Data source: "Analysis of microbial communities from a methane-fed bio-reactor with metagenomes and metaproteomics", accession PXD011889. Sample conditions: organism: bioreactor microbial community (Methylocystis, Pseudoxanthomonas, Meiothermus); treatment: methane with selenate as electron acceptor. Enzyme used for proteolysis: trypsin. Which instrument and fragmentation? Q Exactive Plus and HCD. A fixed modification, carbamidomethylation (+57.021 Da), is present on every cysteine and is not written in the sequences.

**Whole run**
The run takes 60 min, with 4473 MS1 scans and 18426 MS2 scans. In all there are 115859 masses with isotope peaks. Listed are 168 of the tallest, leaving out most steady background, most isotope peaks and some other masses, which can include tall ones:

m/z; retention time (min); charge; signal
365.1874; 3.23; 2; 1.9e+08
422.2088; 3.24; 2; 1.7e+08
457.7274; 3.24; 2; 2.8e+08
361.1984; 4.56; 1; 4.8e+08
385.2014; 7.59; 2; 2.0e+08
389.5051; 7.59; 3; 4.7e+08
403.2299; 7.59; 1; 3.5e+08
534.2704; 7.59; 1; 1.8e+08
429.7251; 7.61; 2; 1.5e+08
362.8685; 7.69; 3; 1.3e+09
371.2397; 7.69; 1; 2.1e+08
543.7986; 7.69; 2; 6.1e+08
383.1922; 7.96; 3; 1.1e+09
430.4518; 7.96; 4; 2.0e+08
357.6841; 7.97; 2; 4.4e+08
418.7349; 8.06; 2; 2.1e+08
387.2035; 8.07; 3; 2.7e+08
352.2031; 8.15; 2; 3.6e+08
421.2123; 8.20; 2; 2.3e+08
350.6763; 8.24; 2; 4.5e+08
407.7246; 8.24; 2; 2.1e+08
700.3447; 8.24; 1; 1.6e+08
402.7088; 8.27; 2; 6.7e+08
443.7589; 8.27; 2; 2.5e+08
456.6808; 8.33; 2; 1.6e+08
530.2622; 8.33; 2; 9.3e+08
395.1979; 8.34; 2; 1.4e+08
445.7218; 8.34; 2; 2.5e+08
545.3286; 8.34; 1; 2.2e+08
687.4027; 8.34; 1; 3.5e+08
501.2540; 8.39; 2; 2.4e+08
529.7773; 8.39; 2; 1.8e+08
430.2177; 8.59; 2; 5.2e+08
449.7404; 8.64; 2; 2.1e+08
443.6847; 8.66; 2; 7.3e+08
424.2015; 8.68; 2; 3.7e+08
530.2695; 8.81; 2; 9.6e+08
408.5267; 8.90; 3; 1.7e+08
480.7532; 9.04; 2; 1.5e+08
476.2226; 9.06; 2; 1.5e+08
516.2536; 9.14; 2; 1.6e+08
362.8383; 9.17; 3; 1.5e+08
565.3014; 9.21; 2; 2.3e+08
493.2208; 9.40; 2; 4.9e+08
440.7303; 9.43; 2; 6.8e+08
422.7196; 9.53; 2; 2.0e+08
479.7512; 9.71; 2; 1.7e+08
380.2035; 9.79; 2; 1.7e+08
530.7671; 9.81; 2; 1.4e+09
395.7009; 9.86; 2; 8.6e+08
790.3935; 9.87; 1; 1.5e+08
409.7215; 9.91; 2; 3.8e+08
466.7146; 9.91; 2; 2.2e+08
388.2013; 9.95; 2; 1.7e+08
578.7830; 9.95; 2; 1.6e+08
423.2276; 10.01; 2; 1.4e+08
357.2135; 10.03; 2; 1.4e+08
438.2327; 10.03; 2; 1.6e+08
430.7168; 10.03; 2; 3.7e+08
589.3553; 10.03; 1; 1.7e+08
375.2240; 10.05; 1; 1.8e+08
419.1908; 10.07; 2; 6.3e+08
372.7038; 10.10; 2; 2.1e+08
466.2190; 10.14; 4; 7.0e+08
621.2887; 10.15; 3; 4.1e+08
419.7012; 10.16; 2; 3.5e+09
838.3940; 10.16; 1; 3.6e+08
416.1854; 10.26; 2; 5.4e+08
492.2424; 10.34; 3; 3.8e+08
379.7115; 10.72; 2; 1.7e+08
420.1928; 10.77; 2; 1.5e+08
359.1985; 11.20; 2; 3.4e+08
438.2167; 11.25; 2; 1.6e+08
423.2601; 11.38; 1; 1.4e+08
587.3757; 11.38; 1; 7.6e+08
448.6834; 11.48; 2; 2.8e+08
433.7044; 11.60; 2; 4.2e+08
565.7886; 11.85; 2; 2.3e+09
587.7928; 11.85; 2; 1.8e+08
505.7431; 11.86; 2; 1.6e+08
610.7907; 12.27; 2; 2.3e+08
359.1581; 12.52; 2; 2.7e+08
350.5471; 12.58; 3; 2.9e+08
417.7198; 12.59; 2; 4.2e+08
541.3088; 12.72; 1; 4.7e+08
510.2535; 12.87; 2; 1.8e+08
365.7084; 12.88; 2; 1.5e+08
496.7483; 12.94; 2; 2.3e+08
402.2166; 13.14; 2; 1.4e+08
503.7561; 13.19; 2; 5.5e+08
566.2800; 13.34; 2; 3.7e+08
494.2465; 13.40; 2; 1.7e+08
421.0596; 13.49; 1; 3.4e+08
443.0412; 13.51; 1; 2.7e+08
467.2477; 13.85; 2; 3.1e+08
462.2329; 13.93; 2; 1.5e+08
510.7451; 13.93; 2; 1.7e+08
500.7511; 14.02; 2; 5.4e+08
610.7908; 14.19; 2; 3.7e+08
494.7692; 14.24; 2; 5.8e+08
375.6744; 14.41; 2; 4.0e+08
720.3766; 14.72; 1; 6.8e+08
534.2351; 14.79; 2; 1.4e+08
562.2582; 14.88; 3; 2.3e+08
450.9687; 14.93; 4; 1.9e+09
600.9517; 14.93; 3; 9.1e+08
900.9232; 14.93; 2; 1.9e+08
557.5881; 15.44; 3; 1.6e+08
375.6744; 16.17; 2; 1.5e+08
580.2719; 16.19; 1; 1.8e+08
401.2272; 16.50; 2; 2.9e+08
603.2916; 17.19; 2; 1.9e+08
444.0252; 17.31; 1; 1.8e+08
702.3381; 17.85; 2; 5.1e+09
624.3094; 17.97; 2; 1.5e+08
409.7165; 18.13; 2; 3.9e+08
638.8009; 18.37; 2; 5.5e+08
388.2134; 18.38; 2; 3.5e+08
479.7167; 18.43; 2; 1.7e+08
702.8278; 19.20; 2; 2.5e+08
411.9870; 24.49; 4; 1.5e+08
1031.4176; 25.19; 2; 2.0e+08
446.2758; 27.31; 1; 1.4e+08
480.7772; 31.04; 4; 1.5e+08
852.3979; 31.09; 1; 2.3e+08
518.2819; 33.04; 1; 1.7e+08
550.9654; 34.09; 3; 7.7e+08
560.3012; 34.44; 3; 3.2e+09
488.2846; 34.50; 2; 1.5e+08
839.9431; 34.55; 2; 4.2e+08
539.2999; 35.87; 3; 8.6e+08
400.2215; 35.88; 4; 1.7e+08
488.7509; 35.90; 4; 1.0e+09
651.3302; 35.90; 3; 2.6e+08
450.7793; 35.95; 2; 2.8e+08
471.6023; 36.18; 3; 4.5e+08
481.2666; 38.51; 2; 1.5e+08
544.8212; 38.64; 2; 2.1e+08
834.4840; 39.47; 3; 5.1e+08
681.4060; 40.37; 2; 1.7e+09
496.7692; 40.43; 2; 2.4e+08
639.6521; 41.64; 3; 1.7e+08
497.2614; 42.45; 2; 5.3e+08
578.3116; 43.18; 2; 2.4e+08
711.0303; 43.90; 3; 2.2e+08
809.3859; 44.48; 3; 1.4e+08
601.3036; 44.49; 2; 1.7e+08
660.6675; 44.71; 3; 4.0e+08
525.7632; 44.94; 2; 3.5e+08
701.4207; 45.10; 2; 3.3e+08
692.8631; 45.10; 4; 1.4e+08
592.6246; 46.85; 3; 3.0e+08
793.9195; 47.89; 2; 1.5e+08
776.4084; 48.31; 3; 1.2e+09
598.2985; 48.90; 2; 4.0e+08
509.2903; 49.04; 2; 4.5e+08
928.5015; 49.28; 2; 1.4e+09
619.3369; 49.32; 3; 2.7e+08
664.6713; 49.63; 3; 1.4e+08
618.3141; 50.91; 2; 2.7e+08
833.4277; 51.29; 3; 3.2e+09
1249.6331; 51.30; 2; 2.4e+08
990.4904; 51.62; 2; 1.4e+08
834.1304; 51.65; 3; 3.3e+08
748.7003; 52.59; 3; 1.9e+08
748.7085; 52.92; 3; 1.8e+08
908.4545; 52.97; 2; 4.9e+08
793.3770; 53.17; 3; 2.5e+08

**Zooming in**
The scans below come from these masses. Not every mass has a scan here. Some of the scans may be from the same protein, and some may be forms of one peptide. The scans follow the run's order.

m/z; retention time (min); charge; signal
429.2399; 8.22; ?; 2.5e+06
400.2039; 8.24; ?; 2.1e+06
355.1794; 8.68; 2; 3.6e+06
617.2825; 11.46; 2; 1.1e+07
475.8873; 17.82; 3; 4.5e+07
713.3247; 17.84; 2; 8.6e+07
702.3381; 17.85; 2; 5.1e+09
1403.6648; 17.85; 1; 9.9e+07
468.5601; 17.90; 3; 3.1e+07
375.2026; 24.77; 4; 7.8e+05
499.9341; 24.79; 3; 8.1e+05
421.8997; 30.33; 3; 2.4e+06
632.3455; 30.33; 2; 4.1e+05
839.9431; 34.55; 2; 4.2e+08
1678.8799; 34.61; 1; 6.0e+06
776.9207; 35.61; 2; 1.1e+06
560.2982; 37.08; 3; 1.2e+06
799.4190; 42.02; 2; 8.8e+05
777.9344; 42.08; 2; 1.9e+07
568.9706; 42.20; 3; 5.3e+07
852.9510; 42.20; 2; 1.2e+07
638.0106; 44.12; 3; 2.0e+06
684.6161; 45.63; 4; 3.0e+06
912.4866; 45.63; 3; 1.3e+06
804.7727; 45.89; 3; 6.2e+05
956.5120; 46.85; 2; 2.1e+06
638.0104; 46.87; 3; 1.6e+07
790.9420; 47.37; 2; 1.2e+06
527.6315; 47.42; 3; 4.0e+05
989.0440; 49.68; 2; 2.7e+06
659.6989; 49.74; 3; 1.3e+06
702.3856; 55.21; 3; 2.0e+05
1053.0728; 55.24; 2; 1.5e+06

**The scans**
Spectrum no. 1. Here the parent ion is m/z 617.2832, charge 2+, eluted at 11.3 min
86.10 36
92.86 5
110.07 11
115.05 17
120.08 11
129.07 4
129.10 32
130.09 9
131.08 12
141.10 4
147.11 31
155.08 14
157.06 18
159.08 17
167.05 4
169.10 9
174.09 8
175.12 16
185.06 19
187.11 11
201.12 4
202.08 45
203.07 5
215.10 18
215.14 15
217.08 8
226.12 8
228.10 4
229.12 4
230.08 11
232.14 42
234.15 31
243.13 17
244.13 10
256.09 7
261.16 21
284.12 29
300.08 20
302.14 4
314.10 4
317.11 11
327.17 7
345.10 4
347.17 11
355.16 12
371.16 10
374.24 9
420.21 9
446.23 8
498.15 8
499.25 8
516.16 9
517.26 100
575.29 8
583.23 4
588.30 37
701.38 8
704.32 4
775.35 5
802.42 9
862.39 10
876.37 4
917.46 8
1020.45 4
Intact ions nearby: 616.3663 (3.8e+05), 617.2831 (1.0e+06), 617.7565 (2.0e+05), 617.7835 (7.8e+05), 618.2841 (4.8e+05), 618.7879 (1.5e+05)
Annotation: {"y1 +K": 147.11, "y2 +S": 234.15, "y4 +GE": 420.21, "y5 +P": 517.26, "y6 +A": 588.30, "y7 +I": 701.38, "y8 +T": 802.42, "y9 +D": 917.46, "b2 +SN": 202.08, "b3 +D": 317.11, "y1-H2O": 129.10, "y1-NH3": 130.09, "y5-H2O": 499.25, "b2-NH3": 185.06, "b3-NH3": 300.08, "b5-NH3": 516.16, "a2": 174.09, "int(AP-CO)": 141.10, "int(PG)": 155.08, "int(AP)": 169.10, "int(TI)": 215.14, "int(DT)": 217.08, "int(APG)": 226.12, "int(ND)": 230.08, "int(PGE)": 284.12, "int(NDD)": 345.10, "int(APGE)": 355.16, "int(PGES)": 371.16, "L/I immonium": 86.10}
Possible peptides:
- SNDDTIAPGESK (confident, 99%)

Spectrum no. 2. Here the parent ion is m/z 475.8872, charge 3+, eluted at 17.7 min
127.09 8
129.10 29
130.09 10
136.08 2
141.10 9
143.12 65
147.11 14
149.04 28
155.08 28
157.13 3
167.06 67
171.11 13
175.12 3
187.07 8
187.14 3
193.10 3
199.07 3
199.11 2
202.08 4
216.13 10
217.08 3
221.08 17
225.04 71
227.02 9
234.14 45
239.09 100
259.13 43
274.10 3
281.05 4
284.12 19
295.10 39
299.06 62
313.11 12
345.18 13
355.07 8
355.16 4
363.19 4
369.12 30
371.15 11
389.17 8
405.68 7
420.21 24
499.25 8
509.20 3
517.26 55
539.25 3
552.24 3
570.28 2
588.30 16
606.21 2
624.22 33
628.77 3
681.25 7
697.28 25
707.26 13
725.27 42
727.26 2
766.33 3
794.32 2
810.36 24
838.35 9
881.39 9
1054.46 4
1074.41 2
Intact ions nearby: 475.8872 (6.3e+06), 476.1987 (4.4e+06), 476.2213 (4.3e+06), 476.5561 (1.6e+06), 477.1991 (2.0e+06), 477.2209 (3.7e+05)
Compared with scan 1, this peptide measures about 192.09 Da heavier. Recurring here: that scan's y1, y2, y4, y5 and y6. Shifted by that mass: that scan's b3 to 509.20 (b5 here).
Annotation: {"y1 +K": 147.11, "y2 +S": 234.14, "y3 +E": 363.19, "y4 +G": 420.21, "y5 +P": 517.26, "y5(2+)": 259.13, "y6 +A": 588.30, "y10": 1054.46, "b2 +GL": 171.11, "b5 +SND[+21.9819]": 509.20, "b6 +D": 624.22, "b7 +T": 725.27, "b8 +I": 838.35, "y1-H2O": 129.10, "y1-NH3": 130.09, "y2-H2O": 216.13, "y3-H2O": 345.18, "y5-H2O": 499.25, "b4-NH3": 355.16, "b6-H2O": 606.21, "b7-H2O": 707.26, "a2": 143.12, "a7": 697.28, "a8": 810.36, "int(GES)": 274.10, "int(PGE)": 284.12, "int(PGES)": 371.15}
Possible peptides:
- GLSNDDTIAPGESK with a sodium ion in place of a proton (+21.982 Da); the site is not settled (fairly confident, 90%)

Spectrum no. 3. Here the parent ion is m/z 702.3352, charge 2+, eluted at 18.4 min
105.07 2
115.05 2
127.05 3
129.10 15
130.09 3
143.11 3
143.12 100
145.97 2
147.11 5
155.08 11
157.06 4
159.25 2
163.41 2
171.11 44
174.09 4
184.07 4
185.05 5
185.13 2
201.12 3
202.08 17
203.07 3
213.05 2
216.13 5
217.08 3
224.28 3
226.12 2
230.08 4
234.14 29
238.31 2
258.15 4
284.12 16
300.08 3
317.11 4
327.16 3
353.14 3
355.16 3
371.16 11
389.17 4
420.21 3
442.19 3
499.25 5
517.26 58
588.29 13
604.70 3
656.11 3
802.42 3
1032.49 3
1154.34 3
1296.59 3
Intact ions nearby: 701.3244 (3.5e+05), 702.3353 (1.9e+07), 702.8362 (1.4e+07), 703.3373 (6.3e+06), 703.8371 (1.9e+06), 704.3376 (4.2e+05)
Compared with scan 2, this peptide measures about 21.98 Da lighter. The peaks in common include scan 2's b2, y1, y2, y4, y5 and y6. Moved by the same mass: scan 2's y10 to 1032.49.
Annotation: {"y1 +K": 147.11, "y2 +S": 234.14, "y4 +GE": 420.21, "y5 +P": 517.26, "y6 +A": 588.29, "y8 +TI": 802.42, "y10 +DD": 1032.49, "b2 +GL": 171.11, "b3 +S": 258.15, "y1-H2O": 129.10, "y1-NH3": 130.09, "y2-H2O": 216.13, "y5-H2O": 499.25, "b4-NH3": 355.16, "a2": 143.12, "int(PG)": 155.08, "int(SN-CO)": 174.09, "int(SN-H2O)": 184.07, "int(IA)": 185.13, "int(LS)": 201.12, "int(SN)": 202.08, "int(APG)": 226.12, "int(ND)": 230.08, "int(PGE)": 284.12, "int(SND)": 317.11, "int(PGES)": 371.16}
Possible peptides:
- GLSNDDTIAPGESK (confident, 99%)

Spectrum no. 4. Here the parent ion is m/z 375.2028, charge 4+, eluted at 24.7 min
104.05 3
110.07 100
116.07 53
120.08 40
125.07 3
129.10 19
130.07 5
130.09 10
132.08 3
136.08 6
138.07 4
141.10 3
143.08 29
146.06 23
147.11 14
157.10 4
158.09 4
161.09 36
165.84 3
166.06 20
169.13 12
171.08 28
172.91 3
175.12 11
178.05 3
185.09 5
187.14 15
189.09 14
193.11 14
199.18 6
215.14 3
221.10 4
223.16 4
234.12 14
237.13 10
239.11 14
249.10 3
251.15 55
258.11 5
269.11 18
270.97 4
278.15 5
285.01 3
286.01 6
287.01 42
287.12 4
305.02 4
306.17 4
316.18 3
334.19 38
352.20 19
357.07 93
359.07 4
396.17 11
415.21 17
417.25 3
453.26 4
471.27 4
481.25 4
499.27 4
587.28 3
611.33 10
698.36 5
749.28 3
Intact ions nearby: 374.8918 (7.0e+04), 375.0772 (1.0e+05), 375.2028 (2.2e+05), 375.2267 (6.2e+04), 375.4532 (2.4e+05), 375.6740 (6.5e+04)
Annotation: {"y1 +K": 147.11, "y2 +M": 278.15, "y3 +H": 415.21, "y5 +PV": 611.33, "y5(2+)": 306.17, "y6 +S": 698.36, "b2 +IH": 251.15, "b3 +T": 352.20, "b4 +F": 499.27, "y1-H2O": 129.10, "y1-NH3": 130.09, "b3-H2O": 334.19, "b4-H2O": 481.25, "a2": 223.16, "a4": 471.27, "M immonium": 104.05, "H immonium": 110.07, "F immonium": 120.08}
Possible peptides:
- IHTFISTSPVHMK (confident, 99%)

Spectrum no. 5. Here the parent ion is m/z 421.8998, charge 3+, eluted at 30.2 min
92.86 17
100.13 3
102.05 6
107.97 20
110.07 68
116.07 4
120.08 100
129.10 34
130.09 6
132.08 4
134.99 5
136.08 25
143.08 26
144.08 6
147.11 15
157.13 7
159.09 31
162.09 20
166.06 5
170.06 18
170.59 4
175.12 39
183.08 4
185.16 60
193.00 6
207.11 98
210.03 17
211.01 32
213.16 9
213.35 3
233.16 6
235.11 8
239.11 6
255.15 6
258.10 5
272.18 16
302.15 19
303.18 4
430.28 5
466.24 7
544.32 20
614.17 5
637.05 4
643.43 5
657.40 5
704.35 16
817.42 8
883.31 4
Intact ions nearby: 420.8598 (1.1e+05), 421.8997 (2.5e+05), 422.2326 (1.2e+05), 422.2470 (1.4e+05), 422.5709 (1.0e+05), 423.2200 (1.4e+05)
Annotation: {"y1 +R": 175.12, "y2 +Q": 303.18, "y3 +Y": 466.24, "y4(2+) +H": 302.15, "y5 +T": 704.35, "y6 +I": 817.42, "b2 +SF": 235.11, "a2": 207.11, "int(LV-CO)": 185.16, "int(LV)": 213.16, "int(TH)": 239.11, "H immonium": 110.07, "F immonium": 120.08, "Y immonium": 136.08}
Possible peptides:
- SFLVITHYQR (confident, 99%)

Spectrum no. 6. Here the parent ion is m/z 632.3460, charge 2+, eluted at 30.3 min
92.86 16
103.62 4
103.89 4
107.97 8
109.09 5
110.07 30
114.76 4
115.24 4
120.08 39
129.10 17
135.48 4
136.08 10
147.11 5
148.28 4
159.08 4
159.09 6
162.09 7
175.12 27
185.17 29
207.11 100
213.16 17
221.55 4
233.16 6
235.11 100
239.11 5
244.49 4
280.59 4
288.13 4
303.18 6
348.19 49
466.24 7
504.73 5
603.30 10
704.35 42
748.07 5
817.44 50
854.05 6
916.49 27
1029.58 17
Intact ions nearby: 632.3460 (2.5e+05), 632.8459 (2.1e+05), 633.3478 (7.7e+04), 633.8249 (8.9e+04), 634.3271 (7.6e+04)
The same neutral mass as scan 5, in a different charge state and at about the same time. Shared peaks include that scan's b2, y1, y2, y3, y5 and y6.
Annotation: {"y1 +R": 175.12, "y2 +Q": 303.18, "y3 +Y": 466.24, "y4 +H": 603.30, "y5 +T": 704.35, "y6 +I": 817.44, "y7 +V": 916.49, "y8 +L": 1029.58, "b2 +SF": 235.11, "b3 +L": 348.19, "a2": 207.11, "int(LV-CO)": 185.17, "int(LV)": 213.16, "int(TH)": 239.11, "H immonium": 110.07, "F immonium": 120.08, "Y immonium": 136.08}
Possible peptides:
- SFLVITHYQR (confident, 99%)

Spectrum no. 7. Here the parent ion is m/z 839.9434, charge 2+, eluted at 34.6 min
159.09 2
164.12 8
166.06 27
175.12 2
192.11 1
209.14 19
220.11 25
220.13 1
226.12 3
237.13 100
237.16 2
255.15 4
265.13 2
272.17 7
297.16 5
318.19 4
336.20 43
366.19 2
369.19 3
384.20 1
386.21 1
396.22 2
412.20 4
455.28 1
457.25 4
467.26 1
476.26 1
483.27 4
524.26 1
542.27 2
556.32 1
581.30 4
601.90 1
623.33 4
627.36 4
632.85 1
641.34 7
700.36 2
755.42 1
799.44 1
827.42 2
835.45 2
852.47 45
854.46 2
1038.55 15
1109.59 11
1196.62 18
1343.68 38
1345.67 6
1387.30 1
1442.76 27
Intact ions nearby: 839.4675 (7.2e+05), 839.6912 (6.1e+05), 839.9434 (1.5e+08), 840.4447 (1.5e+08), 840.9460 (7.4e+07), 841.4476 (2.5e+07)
Annotation: {"y1 +R": 175.12, "y2 +P": 272.17, "y3 +N": 386.21, "y4 +A": 457.25, "y5 +V": 556.32, "y6 +A": 627.36, "y7 +Q": 755.42, "y8 +P": 852.47, "y9 +W": 1038.55, "y10 +A": 1109.59, "y11 +S": 1196.62, "y12 +F": 1343.68, "y13 +V": 1442.76, "b2 +VH": 237.13, "b3 +V": 336.20, "b4 +F": 483.27, "b6 +SA": 641.34, "b7 +W": 827.42, "y2-NH3": 255.15, "y3-NH3": 369.19, "y8-NH3": 835.45, "b3-H2O": 318.19, "b6-H2O": 623.33, "a2": 209.14, "a4": 455.28, "int(PQ)": 226.12, "int(PQA)": 297.16, "int(HVF)": 384.20, "int(PQAV)": 396.22, "int(WPQ)": 412.20, "int(PQAVA)": 467.26, "int(PQAVAN)": 581.30, "W immonium": 159.09}
Possible peptides:
- VHVFSAWPQAVANPR (confident, 99%)

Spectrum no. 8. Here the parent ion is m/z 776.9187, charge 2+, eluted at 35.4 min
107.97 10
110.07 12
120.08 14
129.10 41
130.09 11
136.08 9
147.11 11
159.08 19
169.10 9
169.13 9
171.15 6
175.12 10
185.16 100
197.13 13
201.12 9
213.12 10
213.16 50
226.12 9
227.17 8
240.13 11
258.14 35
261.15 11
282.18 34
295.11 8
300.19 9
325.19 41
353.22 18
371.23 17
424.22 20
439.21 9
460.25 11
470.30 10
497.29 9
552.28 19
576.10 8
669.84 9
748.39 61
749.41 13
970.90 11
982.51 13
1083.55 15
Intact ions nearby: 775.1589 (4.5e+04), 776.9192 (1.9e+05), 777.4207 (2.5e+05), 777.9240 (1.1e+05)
Annotation: {"y1 +K": 147.11, "y2 +N": 261.15, "y3 +Y": 424.22, "y4 +Q": 552.28, "y6 +PV": 748.39, "y8 +SF": 982.51, "y9 +T": 1083.55, "b2 +LV": 213.16, "b3 +S": 300.19, "b4 +A": 371.23, "b5 +V": 470.30, "y1-H2O": 129.10, "y1-NH3": 130.09, "b3-H2O": 282.18, "b4-H2O": 353.22, "a2": 185.16, "int(SA)": 159.08, "int(PV-CO)": 169.13, "int(PV)": 197.13, "int(VT)": 201.12, "int(VSA-H2O)": 240.13, "int(VSA)": 258.14, "int(PVQ)": 325.19, "F immonium": 120.08, "Y immonium": 136.08}
Possible peptides:
- LVSAVTSFPVQYNK (confident, 99%)

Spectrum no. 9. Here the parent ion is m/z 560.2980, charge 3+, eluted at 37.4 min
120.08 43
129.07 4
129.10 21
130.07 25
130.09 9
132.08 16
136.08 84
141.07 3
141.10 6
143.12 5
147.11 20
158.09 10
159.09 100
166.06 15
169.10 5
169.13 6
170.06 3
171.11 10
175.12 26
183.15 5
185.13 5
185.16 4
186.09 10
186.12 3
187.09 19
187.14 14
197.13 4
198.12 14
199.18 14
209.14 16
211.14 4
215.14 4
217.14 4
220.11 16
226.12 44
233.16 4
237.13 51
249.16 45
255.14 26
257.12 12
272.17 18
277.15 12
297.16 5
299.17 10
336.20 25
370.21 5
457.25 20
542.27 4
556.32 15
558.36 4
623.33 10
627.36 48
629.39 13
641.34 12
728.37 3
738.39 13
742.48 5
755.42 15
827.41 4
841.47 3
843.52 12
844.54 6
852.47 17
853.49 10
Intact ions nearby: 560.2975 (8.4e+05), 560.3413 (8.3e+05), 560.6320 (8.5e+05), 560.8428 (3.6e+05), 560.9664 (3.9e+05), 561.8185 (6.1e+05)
Same neutral mass as scan 7, at another charge, but 3 min later. Recurring here: scan 7's b7, y1, y2, y4, y5, y6, y7 and y8.
Annotation: {"y1 +R": 175.12, "y2 +P": 272.17, "y4 +AN": 457.25, "y5 +V": 556.32, "y6 +A": 627.36, "y7 +Q": 755.42, "y8 +P": 852.47, "b2 +VH": 237.13, "b3 +V": 336.20, "b6 +FSA": 641.34, "b7 +W": 827.41, "y1-NH3": 158.09, "y2-NH3": 255.14, "y7-NH3": 738.39, "b6-H2O": 623.33, "a2": 209.14, "int(AV-CO)": 143.12, "int(AV)": 171.11, "int(AN)": 186.09, "int(PQ-CO)": 198.12, "int(PQ)": 226.12, "int(PQA)": 297.16, "int(QAV)": 299.17, "int(QAVA)": 370.21, "F immonium": 120.08, "W immonium": 159.09}
Possible peptides:
- VHVFSAWPQAVANPR (confident, 99%)

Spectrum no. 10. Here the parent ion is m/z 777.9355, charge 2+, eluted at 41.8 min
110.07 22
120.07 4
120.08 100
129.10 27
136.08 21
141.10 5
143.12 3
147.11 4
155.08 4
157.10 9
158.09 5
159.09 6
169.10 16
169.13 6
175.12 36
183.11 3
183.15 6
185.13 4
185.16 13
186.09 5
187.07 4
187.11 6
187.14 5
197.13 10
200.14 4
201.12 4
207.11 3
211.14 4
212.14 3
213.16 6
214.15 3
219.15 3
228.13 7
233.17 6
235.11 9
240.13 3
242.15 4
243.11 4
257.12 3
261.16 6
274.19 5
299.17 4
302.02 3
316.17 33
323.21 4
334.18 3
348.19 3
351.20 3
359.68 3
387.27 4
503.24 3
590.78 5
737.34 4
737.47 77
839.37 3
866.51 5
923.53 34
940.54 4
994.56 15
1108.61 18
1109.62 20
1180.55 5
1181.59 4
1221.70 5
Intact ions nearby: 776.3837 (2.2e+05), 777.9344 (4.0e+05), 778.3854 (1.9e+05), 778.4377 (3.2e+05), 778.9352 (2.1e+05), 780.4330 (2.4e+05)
Annotation: {"y1 +R": 175.12, "y2 +V": 274.19, "y3 +L": 387.27, "y7": 737.47, "y8 +E": 866.51, "y9 +G": 923.53, "y10 +A": 994.56, "y11 +N": 1108.61, "y12 +L": 1221.70, "b2 +VS": 187.11, "b3 +F": 334.18, "y1-NH3": 158.09, "b2-H2O": 169.10, "b3-H2O": 316.17, "int(PG)": 155.08, "int(PV-CO)": 169.13, "int(VL-CO)": 185.16, "int(NA)": 186.09, "int(GE)": 187.07, "int(PV)": 197.13, "int(LN-CO)": 200.14, "int(SF-CO)": 207.11, "int(VL)": 213.16, "int(LN)": 228.13, "int(FL-CO)": 233.17, "int(SF)": 235.11, "int(NAG)": 243.11, "int(FL)": 261.16, "int(LNA)": 299.17, "int(SFL)": 348.19, "int(PGPV)": 351.20, "F immonium": 120.08}
Possible peptides:
- VSFLNAGEPGPVLVR (confident, 99%)

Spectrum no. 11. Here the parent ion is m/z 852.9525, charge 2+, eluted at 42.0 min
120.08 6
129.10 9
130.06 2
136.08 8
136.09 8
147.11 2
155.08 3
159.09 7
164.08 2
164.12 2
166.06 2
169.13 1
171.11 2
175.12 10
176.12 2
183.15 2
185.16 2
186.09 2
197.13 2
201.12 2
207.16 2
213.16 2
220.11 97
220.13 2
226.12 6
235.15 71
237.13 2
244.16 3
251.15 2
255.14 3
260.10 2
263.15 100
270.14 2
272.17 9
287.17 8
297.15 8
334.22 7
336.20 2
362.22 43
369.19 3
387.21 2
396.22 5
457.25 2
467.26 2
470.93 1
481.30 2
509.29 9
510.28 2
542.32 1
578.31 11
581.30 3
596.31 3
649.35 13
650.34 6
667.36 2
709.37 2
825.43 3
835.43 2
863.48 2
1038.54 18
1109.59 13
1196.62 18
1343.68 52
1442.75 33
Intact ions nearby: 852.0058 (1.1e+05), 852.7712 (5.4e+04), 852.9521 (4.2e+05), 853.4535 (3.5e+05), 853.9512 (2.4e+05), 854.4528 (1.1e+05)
Relative to scan 7, the neutral mass is about 26.02 Da heavier. The peaks in common include scan 7's y1, y2, y4, y9, y10, y11, y12 and y13. Shifted by that mass: that scan's b2 to 263.15, b3 to 362.22, b4 to 509.29, b6 to 667.36.
Annotation: {"y1 +R": 175.12, "y2 +P": 272.17, "y4 +AN": 457.25, "y9": 1038.54, "y10 +A": 1109.59, "y11 +S": 1196.62, "y12 +F": 1343.68, "y13 +V": 1442.75, "b2 +[+26.0157]-VH": 263.15, "b3 +V": 362.22, "b4 +F": 509.29, "b5 +S": 596.31, "b6 +A": 667.36, "y2-NH3": 255.14, "y3-NH3": 369.19, "b5-H2O": 578.31, "b6-H2O": 649.35, "b7-H2O": 835.43, "a2": 235.15, "a3": 334.22, "int(AV)": 171.11, "int(AN)": 186.09, "int(PQ)": 226.12, "int(HV)": 237.13, "int(PQA)": 297.15, "int(PQAV)": 396.22, "int(PQAVA)": 467.26, "int(PQAVAN)": 581.30, "F immonium": 120.08, "W immonium": 159.09}
Possible peptides:
- [+26.0157]-VHVFSAWPQAVANPR (fairly confident, 90%)

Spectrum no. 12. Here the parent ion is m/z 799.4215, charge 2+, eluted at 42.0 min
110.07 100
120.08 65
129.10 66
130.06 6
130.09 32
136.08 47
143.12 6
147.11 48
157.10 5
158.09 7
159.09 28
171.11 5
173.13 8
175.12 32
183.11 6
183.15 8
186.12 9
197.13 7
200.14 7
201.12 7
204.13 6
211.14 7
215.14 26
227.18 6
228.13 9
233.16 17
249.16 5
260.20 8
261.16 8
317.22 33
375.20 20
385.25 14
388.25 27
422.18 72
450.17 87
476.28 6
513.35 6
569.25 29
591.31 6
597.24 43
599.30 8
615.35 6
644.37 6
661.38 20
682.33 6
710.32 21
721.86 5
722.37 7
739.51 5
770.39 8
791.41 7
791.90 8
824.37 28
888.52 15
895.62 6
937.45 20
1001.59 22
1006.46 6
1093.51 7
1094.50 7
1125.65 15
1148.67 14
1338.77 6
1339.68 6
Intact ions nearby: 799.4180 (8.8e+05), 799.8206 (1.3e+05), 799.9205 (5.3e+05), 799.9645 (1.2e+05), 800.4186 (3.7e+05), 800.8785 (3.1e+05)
Annotation: {"y1 +K": 147.11, "y2 +I": 260.20, "y3 +G": 317.22, "y4 +A": 388.25, "y7 +SSV": 661.38, "y9 +NI": 888.52, "y10 +I": 1001.59, "y11 +F": 1148.67, "b5": 450.17, "b6 +F": 597.24, "b7 +I": 710.32, "b8 +N": 824.37, "b9 +I": 937.45, "y1-H2O": 129.10, "y1-NH3": 130.09, "b10-H2O": 1006.46, "b11-H2O": 1093.51, "a5": 422.18, "a6": 569.25, "int(VA-CO)": 143.12, "int(VA)": 171.11, "int(IS-CO)": 173.13, "int(IS-H2O)": 183.11, "int(IN-CO)": 200.14, "int(IS)": 201.12, "int(IN)": 228.13, "int(FI-CO)": 233.16, "int(FI)": 261.16, "int(FIN)": 375.20, "H immonium": 110.07, "F immonium": 120.08, "b11-H2O iso1": 1094.50}
Possible peptides:
- [-17.0265]-QGSGHFINISSVAGIK (confident, 99%)

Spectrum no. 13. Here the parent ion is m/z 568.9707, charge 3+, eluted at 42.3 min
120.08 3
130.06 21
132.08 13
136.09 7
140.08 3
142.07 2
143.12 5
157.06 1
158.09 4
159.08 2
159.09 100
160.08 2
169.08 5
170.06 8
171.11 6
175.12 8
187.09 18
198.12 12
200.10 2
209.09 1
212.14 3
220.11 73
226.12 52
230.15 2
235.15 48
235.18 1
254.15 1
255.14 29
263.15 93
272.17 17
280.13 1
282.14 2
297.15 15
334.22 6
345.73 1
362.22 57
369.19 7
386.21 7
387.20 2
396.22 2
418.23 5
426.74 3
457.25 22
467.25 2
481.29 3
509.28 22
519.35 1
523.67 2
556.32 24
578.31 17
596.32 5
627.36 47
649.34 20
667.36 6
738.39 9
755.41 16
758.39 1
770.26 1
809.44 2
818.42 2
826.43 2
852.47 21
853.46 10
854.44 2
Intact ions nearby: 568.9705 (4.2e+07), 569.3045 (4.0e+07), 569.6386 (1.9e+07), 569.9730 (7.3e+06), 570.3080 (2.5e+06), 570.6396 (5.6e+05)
Same neutral mass as scan 11, in a different charge state and at about the same time. The peaks in common include that scan's b2, b3, b4, b5, b6, y1, y2 and y4.
Annotation: {"y1 +R": 175.12, "y2 +P": 272.17, "y3 +N": 386.21, "y4 +A": 457.25, "y5 +V": 556.32, "y6 +A": 627.36, "y7 +Q": 755.41, "y8 +P": 852.47, "y8(2+)": 426.74, "b2 +[+26.0157]-VH": 263.15, "b2(2+)": 132.08, "b3 +V": 362.22, "b4 +F": 509.28, "b4(2+)": 255.14, "b5 +S": 596.32, "b6 +A": 667.36, "y1-NH3": 158.09, "y3-NH3": 369.19, "y7-NH3": 738.39, "y8-NH3(2+)": 418.23, "b5-H2O": 578.31, "b6-H2O": 649.34, "a2": 235.15, "a3": 334.22, "a4": 481.29, "int(AV-CO)": 143.12, "int(AV)": 171.11, "int(PQ-CO)": 198.12, "int(QA)": 200.10, "int(PQ)": 226.12, "int(PQA)": 297.15, "int(PQAV)": 396.22, "F immonium": 120.08, "W immonium": 159.09}
Possible peptides:
- [+26.0157]-VHVFSAWPQAVANPR (fairly confident, 90%)

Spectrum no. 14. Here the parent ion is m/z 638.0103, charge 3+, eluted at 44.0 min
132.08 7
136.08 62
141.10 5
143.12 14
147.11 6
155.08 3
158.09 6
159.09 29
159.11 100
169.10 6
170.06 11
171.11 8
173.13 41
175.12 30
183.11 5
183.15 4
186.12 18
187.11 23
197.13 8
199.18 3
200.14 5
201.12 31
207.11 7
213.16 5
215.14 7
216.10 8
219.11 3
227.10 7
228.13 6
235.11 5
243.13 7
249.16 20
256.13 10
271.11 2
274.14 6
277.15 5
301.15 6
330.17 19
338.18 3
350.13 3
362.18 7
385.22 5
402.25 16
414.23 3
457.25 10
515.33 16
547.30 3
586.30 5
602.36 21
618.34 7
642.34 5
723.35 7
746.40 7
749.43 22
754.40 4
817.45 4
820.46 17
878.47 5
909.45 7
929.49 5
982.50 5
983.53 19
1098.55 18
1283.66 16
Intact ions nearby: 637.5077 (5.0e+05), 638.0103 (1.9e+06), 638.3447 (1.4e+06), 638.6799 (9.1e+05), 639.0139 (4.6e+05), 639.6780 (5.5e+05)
Annotation: {"y1 +R": 175.12, "y3 +NL": 402.25, "y4 +I": 515.33, "y5 +S": 602.36, "y6 +F": 749.43, "y7 +A": 820.46, "y8 +Y": 983.53, "y9 +D": 1098.55, "y11 +GK": 1283.66, "y11(2+)": 642.34, "b2 +SV": 187.11, "b3 +S": 274.14, "b9": 929.49, "y1-NH3": 158.09, "y3-NH3": 385.22, "y13-H2O(2+)": 754.40, "b2-H2O": 169.10, "b3-H2O": 256.13, "a2": 159.11, "int(IG-CO)": 143.12, "int(IG)": 171.11, "int(SL-CO)": 173.13, "int(SL-H2O)": 183.11, "int(GK)": 186.12, "int(IN-CO)": 200.14, "int(SL)": 201.12, "int(YA-CO)": 207.11, "int(LE-CO)": 215.14, "int(AF)": 219.11, "int(IN)": 228.13, "int(YA)": 235.11, "int(LE)": 243.13, "int(GKD)": 301.15, "int(SLE)": 330.17, "int(DYA)": 350.13, "int(IGKD)": 414.23, "Y immonium": 136.08}
Possible peptides:
- SVSLEIGKDYAFSINLR (confident, 99%)

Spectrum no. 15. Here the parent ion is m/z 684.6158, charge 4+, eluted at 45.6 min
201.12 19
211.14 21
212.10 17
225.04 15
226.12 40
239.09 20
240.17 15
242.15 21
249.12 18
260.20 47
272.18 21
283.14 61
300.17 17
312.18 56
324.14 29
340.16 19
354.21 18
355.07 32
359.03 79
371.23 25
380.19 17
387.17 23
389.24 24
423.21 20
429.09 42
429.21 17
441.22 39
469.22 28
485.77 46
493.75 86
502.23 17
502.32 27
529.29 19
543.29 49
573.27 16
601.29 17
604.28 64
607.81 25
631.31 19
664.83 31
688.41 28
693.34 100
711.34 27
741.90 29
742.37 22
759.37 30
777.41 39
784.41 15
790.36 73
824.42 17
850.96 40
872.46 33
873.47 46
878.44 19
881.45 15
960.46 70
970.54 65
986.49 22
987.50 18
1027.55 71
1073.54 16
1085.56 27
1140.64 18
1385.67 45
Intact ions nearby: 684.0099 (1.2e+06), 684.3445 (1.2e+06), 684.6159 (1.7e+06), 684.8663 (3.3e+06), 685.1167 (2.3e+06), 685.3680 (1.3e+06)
Annotation: {"y2 +IK": 260.20, "y3 +E": 389.24, "y4 +I": 502.32, "y5 +W": 688.41, "y7 +GQ": 873.47, "y8 +P": 970.54, "y8(2+)": 485.77, "y9 +G": 1027.55, "y10 +I": 1140.64, "b2 +WH": 324.14, "b3 +V": 423.21, "b5 +HA": 631.31, "b6 +Q": 759.37, "b6(2+)": 380.19, "b7 +I": 872.46, "b8 +N": 986.49, "b8(2+)": 493.75, "b9 +V": 1085.56, "b9(2+)": 543.29, "b10(2+) +E": 607.81, "b12(2+) +GG": 664.83, "b13 +G": 1385.67, "b13(2+)": 693.34, "y3-H2O": 371.23, "int(PI)": 211.14, "int(GGP)": 212.10, "int(QI)": 242.15, "int(WI-CO)": 272.18, "int(PGQ)": 283.14, "int(WI)": 300.17, "int(GPGQ)": 340.16, "int(WIE)": 429.21, "int(PGQW)": 469.22, "int(PGQWIE)": 711.34}
Possible peptides:
- WHVHAQINVEGGGPIIGPGQWIEIK (confident, 99%)

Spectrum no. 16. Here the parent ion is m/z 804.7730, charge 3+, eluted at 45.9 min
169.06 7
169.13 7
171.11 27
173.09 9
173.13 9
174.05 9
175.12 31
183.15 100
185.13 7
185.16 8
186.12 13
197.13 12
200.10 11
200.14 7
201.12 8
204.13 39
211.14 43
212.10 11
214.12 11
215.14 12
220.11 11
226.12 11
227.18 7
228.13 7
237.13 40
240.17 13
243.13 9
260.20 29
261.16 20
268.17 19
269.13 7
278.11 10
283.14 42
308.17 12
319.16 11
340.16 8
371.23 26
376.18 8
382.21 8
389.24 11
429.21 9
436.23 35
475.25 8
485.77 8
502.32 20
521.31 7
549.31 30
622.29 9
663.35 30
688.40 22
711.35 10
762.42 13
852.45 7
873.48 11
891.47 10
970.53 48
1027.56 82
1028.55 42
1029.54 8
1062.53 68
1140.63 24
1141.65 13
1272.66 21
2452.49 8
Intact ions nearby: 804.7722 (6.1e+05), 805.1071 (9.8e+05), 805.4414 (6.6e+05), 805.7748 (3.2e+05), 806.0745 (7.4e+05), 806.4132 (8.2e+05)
Compared with scan 15, this peptide measures about 323.14 Da lighter. The peaks in common include scan 15's y3, y4, y5, y7, y8, y8(2+), y9 and y10. Moved by the same mass: scan 15's b5 to 308.17 (b3 here), b6 to 436.23 (b4 here), b7 to 549.31 (b5 here), b8 to 663.35 (b6 here), b9 to 762.42 (b7 here).
Annotation: {"y2 +IK": 260.20, "y3 +E": 389.24, "y4 +I": 502.32, "y5 +W": 688.40, "y7 +GQ": 873.48, "y8 +P": 970.53, "y8(2+)": 485.77, "y9 +G": 1027.56, "y10 +I": 1140.63, "b2 +VH": 237.13, "b3 +A": 308.17, "b4 +Q": 436.23, "b5 +I": 549.31, "b6 +N": 663.35, "b7 +V": 762.42, "b8 +E": 891.47, "b11 +GGG": 1062.53, "b13 +PI": 1272.66, "y3-H2O": 371.23, "a5": 521.31, "int(IG)": 171.11, "int(PI-CO)": 183.15, "int(NV-CO)": 186.12, "int(AQ)": 200.10, "int(IN-CO)": 200.14, "int(PI)": 211.14, "int(GGP)": 212.10, "int(NV)": 214.12, "int(IE-CO)": 215.14, "int(II)": 227.18, "int(IN)": 228.13, "int(IE)": 243.13, "int(GPI)": 268.17, "int(PGQ)": 283.14, "int(GPGQ)": 340.16, "int(WIE)": 429.21, "int(PGQWIE)": 711.35}
Possible peptides:
- VHAQINVEGGGPIIGPGQWIEIK (confident, 99%)

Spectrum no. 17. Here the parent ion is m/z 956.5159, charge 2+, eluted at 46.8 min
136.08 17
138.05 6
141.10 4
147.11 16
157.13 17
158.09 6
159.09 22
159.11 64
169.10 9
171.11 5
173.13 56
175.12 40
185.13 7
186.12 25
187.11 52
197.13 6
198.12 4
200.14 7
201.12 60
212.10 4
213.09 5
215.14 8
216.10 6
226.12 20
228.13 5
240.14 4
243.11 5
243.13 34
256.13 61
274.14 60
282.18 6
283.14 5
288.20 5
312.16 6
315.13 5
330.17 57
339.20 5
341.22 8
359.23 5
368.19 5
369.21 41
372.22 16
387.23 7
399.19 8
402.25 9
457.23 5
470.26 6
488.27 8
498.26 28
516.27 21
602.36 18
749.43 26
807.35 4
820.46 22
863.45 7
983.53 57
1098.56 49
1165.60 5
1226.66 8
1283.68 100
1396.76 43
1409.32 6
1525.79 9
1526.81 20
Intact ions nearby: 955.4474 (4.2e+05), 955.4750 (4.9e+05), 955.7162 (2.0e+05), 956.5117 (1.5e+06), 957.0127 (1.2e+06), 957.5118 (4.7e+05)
Same neutral mass as scan 14, in a different charge state, but 3 min later. Recurring here: that scan's y1, y3, y5, y6, y7, y8, y9 and y11.
Annotation: {"y1 +R": 175.12, "y2 +L": 288.20, "y3 +N": 402.25, "y5 +SI": 602.36, "y6 +F": 749.43, "y7 +A": 820.46, "y8 +Y": 983.53, "y9 +D": 1098.56, "y10 +K": 1226.66, "y11 +G": 1283.68, "y12 +I": 1396.76, "y13 +E": 1525.79, "y15(2+) +SL": 863.45, "b2 +SV": 187.11, "b3 +S": 274.14, "b4 +L": 387.23, "b5 +E": 516.27, "y1-NH3": 158.09, "b2-H2O": 169.10, "b3-H2O": 256.13, "b4-H2O": 369.21, "b5-H2O": 498.26, "a2": 159.11, "a4": 359.23, "a5": 488.27, "int(IG)": 171.11, "int(SL-CO)": 173.13, "int(GK)": 186.12, "int(IN-CO)": 200.14, "int(SL)": 201.12, "int(LE-CO)": 215.14, "int(IN)": 228.13, "int(LE)": 243.13, "int(SLE-H2O)": 312.16, "int(SLE)": 330.17, "int(INL)": 341.22, "Y immonium": 136.08}
Possible peptides:
- SVSLEIGKDYAFSINLR (confident, 99%)

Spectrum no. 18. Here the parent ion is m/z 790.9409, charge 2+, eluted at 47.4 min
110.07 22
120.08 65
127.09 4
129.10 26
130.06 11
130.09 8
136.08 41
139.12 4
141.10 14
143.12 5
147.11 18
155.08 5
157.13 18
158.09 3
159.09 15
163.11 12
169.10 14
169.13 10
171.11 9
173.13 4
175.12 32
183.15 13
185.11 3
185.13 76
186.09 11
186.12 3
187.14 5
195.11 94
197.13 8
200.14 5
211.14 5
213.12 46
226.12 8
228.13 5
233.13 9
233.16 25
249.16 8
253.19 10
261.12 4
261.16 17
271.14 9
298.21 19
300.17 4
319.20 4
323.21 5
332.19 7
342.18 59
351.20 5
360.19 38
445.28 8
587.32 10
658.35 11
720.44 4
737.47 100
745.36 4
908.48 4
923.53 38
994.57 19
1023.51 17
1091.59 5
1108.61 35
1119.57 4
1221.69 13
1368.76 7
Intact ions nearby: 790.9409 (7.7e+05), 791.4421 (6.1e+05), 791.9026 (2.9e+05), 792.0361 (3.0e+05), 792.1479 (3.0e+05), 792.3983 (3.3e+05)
Compared with scan 10, the neutral mass is about 26.01 Da heavier. Recurring here: scan 10's y1, y7, y9, y10, y11 and y12. Moved by the same mass: scan 10's b2 to 213.12, b3 to 360.19.
Annotation: {"y1 +R": 175.12, "y7": 737.47, "y9 +GE": 923.53, "y10 +A": 994.57, "y11 +N": 1108.61, "y12 +L": 1221.69, "y13 +F": 1368.76, "b2 +[+26.0157]-VS": 213.12, "b3 +F": 360.19, "b5 +LN": 587.32, "b6 +A": 658.35, "y1-NH3": 158.09, "y7-NH3": 720.44, "b2-H2O": 195.11, "b3-H2O": 342.18, "a2": 185.13, "a3": 332.19, "int(PG-CO)": 127.09, "int(PG)": 155.08, "int(PV-CO)": 169.13, "int(NA)": 186.09, "int(PV)": 197.13, "int(LN-CO)": 200.14, "int(LN)": 228.13, "int(FL-CO)": 233.16, "int(FL)": 261.16, "int(PGPV)": 351.20, "F immonium": 120.08}
Possible peptides:
- [+26.0157]-VSFLNAGEPGPVLVR (fairly confident, 85%)
- other (doubtful, 15%)

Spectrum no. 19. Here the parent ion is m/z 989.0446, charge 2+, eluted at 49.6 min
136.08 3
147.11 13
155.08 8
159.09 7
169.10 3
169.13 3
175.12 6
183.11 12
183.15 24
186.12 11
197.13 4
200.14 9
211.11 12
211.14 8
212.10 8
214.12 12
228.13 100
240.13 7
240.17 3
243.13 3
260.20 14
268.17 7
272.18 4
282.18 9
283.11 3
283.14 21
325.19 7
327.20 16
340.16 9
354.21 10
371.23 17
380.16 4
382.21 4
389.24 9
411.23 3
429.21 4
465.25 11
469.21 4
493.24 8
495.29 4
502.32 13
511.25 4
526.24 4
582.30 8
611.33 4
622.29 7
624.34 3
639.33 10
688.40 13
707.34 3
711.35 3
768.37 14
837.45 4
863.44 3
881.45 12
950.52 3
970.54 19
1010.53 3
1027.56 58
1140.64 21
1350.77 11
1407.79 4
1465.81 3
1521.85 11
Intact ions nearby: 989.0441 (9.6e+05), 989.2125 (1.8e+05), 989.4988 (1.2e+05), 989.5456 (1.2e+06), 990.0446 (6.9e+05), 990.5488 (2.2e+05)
Relative to scan 16, this peptide measures about 435.22 Da lighter. Shared peaks include scan 16's y2, y3, y4, y5, y8, y9 and y10. Moved by the same mass: scan 16's b6 to 228.13 (b2 here), b7 to 327.20 (b3 here), b13 to 837.45 (b9 here).
Annotation: {"y1 +K": 147.11, "y2 +I": 260.20, "y3 +E": 389.24, "y4 +I": 502.32, "y5 +W": 688.40, "y8 +PGQ": 970.54, "y9 +G": 1027.56, "y10 +I": 1140.64, "y12 +PI": 1350.77, "y13 +G": 1407.79, "y15 +GG": 1521.85, "b2 +IN": 228.13, "b3 +V": 327.20, "b9": 837.45, "y3-H2O": 371.23, "y9-NH3": 1010.53, "b2-NH3": 211.11, "b8-NH3": 707.34, "a2": 200.14, "int(GP)": 155.08, "int(PI-CO)": 183.15, "int(NV-CO)": 186.12, "int(PI)": 211.14, "int(GGP)": 212.10, "int(NV)": 214.12, "int(IE)": 243.13, "int(GPI)": 268.17, "int(PGQ)": 283.14, "int(GGPI)": 325.19, "int(GPGQ)": 340.16, "int(WIE)": 429.21, "int(PGQWIE)": 711.35, "W immonium": 159.09}
Possible peptides:
- INVEGGGPIIGPGQWIEIK (confident, 99%)

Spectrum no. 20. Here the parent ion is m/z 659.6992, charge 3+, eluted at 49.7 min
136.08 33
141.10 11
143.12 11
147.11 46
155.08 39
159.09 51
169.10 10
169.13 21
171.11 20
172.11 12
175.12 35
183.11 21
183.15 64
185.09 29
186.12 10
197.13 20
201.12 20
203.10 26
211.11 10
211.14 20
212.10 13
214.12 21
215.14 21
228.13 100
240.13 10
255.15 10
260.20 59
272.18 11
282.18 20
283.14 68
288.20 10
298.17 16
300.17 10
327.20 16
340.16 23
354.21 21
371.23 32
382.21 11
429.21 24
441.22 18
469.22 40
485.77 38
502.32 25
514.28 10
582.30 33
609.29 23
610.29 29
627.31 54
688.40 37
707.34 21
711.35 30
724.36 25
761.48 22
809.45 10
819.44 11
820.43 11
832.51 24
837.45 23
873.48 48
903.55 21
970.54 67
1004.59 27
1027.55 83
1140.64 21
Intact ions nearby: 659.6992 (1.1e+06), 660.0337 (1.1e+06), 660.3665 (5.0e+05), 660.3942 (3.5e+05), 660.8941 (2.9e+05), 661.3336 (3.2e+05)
Same neutral mass as scan 19, in a different charge state and at about the same time. Recurring here: scan 19's b9, y1, y2, y4, y5, y8, y9 and y10.
Annotation: {"y1 +K": 147.11, "y2 +I": 260.20, "y4 +IE": 502.32, "y5 +W": 688.40, "y7 +GQ": 873.48, "y8 +P": 970.54, "y8(2+)": 485.77, "y9 +G": 1027.55, "y9(2+)": 514.28, "y10 +I": 1140.64, "b2 +IN": 228.13, "b3 +V": 327.20, "b7": 627.31, "b8 +P": 724.36, "b9 +I": 837.45, "y3-H2O": 371.23, "b2-NH3": 211.11, "b7-H2O": 609.29, "b7-NH3": 610.29, "b8-NH3": 707.34, "b9-H2O": 819.44, "a9": 809.45, "int(IG-CO)": 143.12, "int(GP)": 155.08, "int(IG)": 171.11, "int(PI-CO)": 183.15, "int(NV-CO)": 186.12, "int(PI)": 211.14, "int(GGP)": 212.10, "int(NV)": 214.12, "int(WI-CO)": 272.18, "int(PGQ)": 283.14, "int(WI)": 300.17, "int(GPGQ)": 340.16, "int(WIE)": 429.21, "int(PGQW)": 469.22, "int(PGQWI)": 582.30, "int(PGQWIE)": 711.35, "W immonium": 159.09}
Possible peptides:
- INVEGGGPIIGPGQWIEIK (confident, 99%)

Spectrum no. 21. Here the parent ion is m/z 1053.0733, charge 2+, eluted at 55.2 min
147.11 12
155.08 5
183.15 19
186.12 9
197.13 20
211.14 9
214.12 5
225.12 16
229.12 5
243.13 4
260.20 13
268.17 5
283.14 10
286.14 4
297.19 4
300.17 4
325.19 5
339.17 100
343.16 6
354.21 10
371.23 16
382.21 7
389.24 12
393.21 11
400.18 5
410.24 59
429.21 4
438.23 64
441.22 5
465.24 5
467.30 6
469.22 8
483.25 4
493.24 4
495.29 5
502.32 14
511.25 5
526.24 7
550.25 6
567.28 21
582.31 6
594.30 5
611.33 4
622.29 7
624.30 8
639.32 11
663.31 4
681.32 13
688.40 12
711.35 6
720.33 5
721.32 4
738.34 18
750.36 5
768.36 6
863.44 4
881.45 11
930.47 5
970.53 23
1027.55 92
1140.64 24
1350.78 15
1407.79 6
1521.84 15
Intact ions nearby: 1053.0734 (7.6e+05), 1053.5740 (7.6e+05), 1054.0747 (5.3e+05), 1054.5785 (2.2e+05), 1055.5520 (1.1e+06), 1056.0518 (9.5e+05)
Against scan 20, the neutral mass is about 128.06 Da heavier. Shared peaks include that scan's y1, y2, y4, y5, y8, y9 and y10.
Annotation: {"y1 +K": 147.11, "y2 +I": 260.20, "y3 +E": 389.24, "y4 +I": 502.32, "y5 +W": 688.40, "y8 +PGQ": 970.53, "y9 +G": 1027.55, "y10 +I": 1140.64, "y12 +PI": 1350.78, "y13 +G": 1407.79, "y15 +GG": 1521.84, "y3-H2O": 371.23, "b2-NH3": 225.12, "b3-NH3": 339.17, "b4-NH3": 438.23, "b5-NH3": 567.28, "b6-NH3": 624.30, "b7-NH3": 681.32, "b8-NH3": 738.34, "int(GP)": 155.08, "int(PI-CO)": 183.15, "int(NV-CO)": 186.12, "int(PI)": 211.14, "int(NV)": 214.12, "int(VE)": 229.12, "int(IE)": 243.13, "int(GPI)": 268.17, "int(PGQ)": 283.14, "int(VEG)": 286.14, "int(WI)": 300.17, "int(GGPI)": 325.19, "int(NVE)": 343.16, "int(NVEG)": 400.18, "int(WIE)": 429.21, "int(PGQW)": 469.22, "int(PGQWI)": 582.31}
Possible peptides:
- QINVEGGGPIIGPGQWIEIK (confident, 99%)

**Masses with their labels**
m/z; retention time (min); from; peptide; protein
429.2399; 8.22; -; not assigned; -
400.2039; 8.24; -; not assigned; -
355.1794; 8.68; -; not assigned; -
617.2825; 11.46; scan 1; SNDDTIAPGESK; Methane monooxygenase/ammonia monooxygenase subunit B (A0A9W6GU36)
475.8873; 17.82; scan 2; GLSNDDTIAPGESK plus a sodium ion in place of a proton (+21.982 Da), site not determined; Methane monooxygenase/ammonia monooxygenase subunit B (A0A9W6GU36)
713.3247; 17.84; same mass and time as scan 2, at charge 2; GLSNDDTIAPGESK + a sodium ion in place of a proton (+21.982 Da) (site open); Methane monooxygenase/ammonia monooxygenase subunit B (A0A9W6GU36)
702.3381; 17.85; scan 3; GLSNDDTIAPGESK; Methane monooxygenase/ammonia monooxygenase subunit B (A0A9W6GU36)
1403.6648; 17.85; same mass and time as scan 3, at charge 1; GLSNDDTIAPGESK; Methane monooxygenase/ammonia monooxygenase subunit B (A0A9W6GU36)
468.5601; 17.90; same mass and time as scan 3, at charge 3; GLSNDDTIAPGESK; Methane monooxygenase/ammonia monooxygenase subunit B (A0A9W6GU36)
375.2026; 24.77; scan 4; IHTFISTSPVHMK; leuA
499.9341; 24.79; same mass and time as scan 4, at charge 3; IHTFISTSPVHMK; leuA
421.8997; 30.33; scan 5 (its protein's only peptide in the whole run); SFLVITHYQR; sufC (rests on one peptide)
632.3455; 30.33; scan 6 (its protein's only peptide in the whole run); SFLVITHYQR; sufC (rests on one peptide)
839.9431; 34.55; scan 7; VHVFSAWPQAVANPR; Methane monooxygenase/ammonia monooxygenase subunit B (A0A9W6GU36)
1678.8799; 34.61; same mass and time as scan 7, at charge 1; VHVFSAWPQAVANPR; Methane monooxygenase/ammonia monooxygenase subunit B (A0A9W6GU36)
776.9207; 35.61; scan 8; LVSAVTSFPVQYNK; leuA
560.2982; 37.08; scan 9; VHVFSAWPQAVANPR; Methane monooxygenase/ammonia monooxygenase subunit B (A0A9W6GU36)
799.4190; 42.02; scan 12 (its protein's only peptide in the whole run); [-17.0265]-QGSGHFINISSVAGIK; SDR family oxidoreductase (A0A3G8M372) (rests on one peptide)
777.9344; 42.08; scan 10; VSFLNAGEPGPVLVR; Methane monooxygenase/ammonia monooxygenase subunit B (A0A9W6GU36)
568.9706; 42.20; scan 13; [+26.0157]-VHVFSAWPQAVANPR; Methane monooxygenase/ammonia monooxygenase subunit B (A0A9W6GU36)
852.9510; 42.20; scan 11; [+26.0157]-VHVFSAWPQAVANPR; Methane monooxygenase/ammonia monooxygenase subunit B (A0A9W6GU36)
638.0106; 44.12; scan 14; SVSLEIGKDYAFSINLR; Methane monooxygenase/ammonia monooxygenase subunit B (A0A9W6GU36)
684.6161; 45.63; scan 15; WHVHAQINVEGGGPIIGPGQWIEIK; Methane monooxygenase/ammonia monooxygenase subunit B (A0A9W6GU36)
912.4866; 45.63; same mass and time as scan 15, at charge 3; WHVHAQINVEGGGPIIGPGQWIEIK; Methane monooxygenase/ammonia monooxygenase subunit B (A0A9W6GU36)
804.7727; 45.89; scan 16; VHAQINVEGGGPIIGPGQWIEIK; Methane monooxygenase/ammonia monooxygenase subunit B (A0A9W6GU36)
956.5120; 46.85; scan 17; SVSLEIGKDYAFSINLR; Methane monooxygenase/ammonia monooxygenase subunit B (A0A9W6GU36)
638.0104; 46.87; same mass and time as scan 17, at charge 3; SVSLEIGKDYAFSINLR; Methane monooxygenase/ammonia monooxygenase subunit B (A0A9W6GU36)
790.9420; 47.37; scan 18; [+26.0157]-VSFLNAGEPGPVLVR; Methane monooxygenase/ammonia monooxygenase subunit B (A0A9W6GU36)
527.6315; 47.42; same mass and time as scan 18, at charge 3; [+26.0157]-VSFLNAGEPGPVLVR; Methane monooxygenase/ammonia monooxygenase subunit B (A0A9W6GU36)
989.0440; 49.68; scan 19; INVEGGGPIIGPGQWIEIK; Methane monooxygenase/ammonia monooxygenase subunit B (A0A9W6GU36)
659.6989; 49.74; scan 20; INVEGGGPIIGPGQWIEIK; Methane monooxygenase/ammonia monooxygenase subunit B (A0A9W6GU36)
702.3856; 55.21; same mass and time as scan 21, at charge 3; QINVEGGGPIIGPGQWIEIK; Methane monooxygenase/ammonia monooxygenase subunit B (A0A9W6GU36)
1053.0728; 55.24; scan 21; QINVEGGGPIIGPGQWIEIK; Methane monooxygenase/ammonia monooxygenase subunit B (A0A9W6GU36)

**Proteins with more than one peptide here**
- Scans 1, 2, 3, 7, 9, 10, 11, 13, 14, 15, 16, 17, 18, 19, 20 and 21: 9 peptides of Methane monooxygenase/ammonia monooxygenase subunit B (LMG27198_06180, A0A9W6GU36, Methylocystis echinoides). These scans cover residues 67-96, 109-125, 132-156 and 347-360 of its 419 residues.
- Scans 4 and 8: 2 peptides of 2-isopropylmalate synthase (leuA, A0A9W6GQI4, Methylocystis echinoides). These scans cover residues 105-117 and 281-294 of its 522 residues.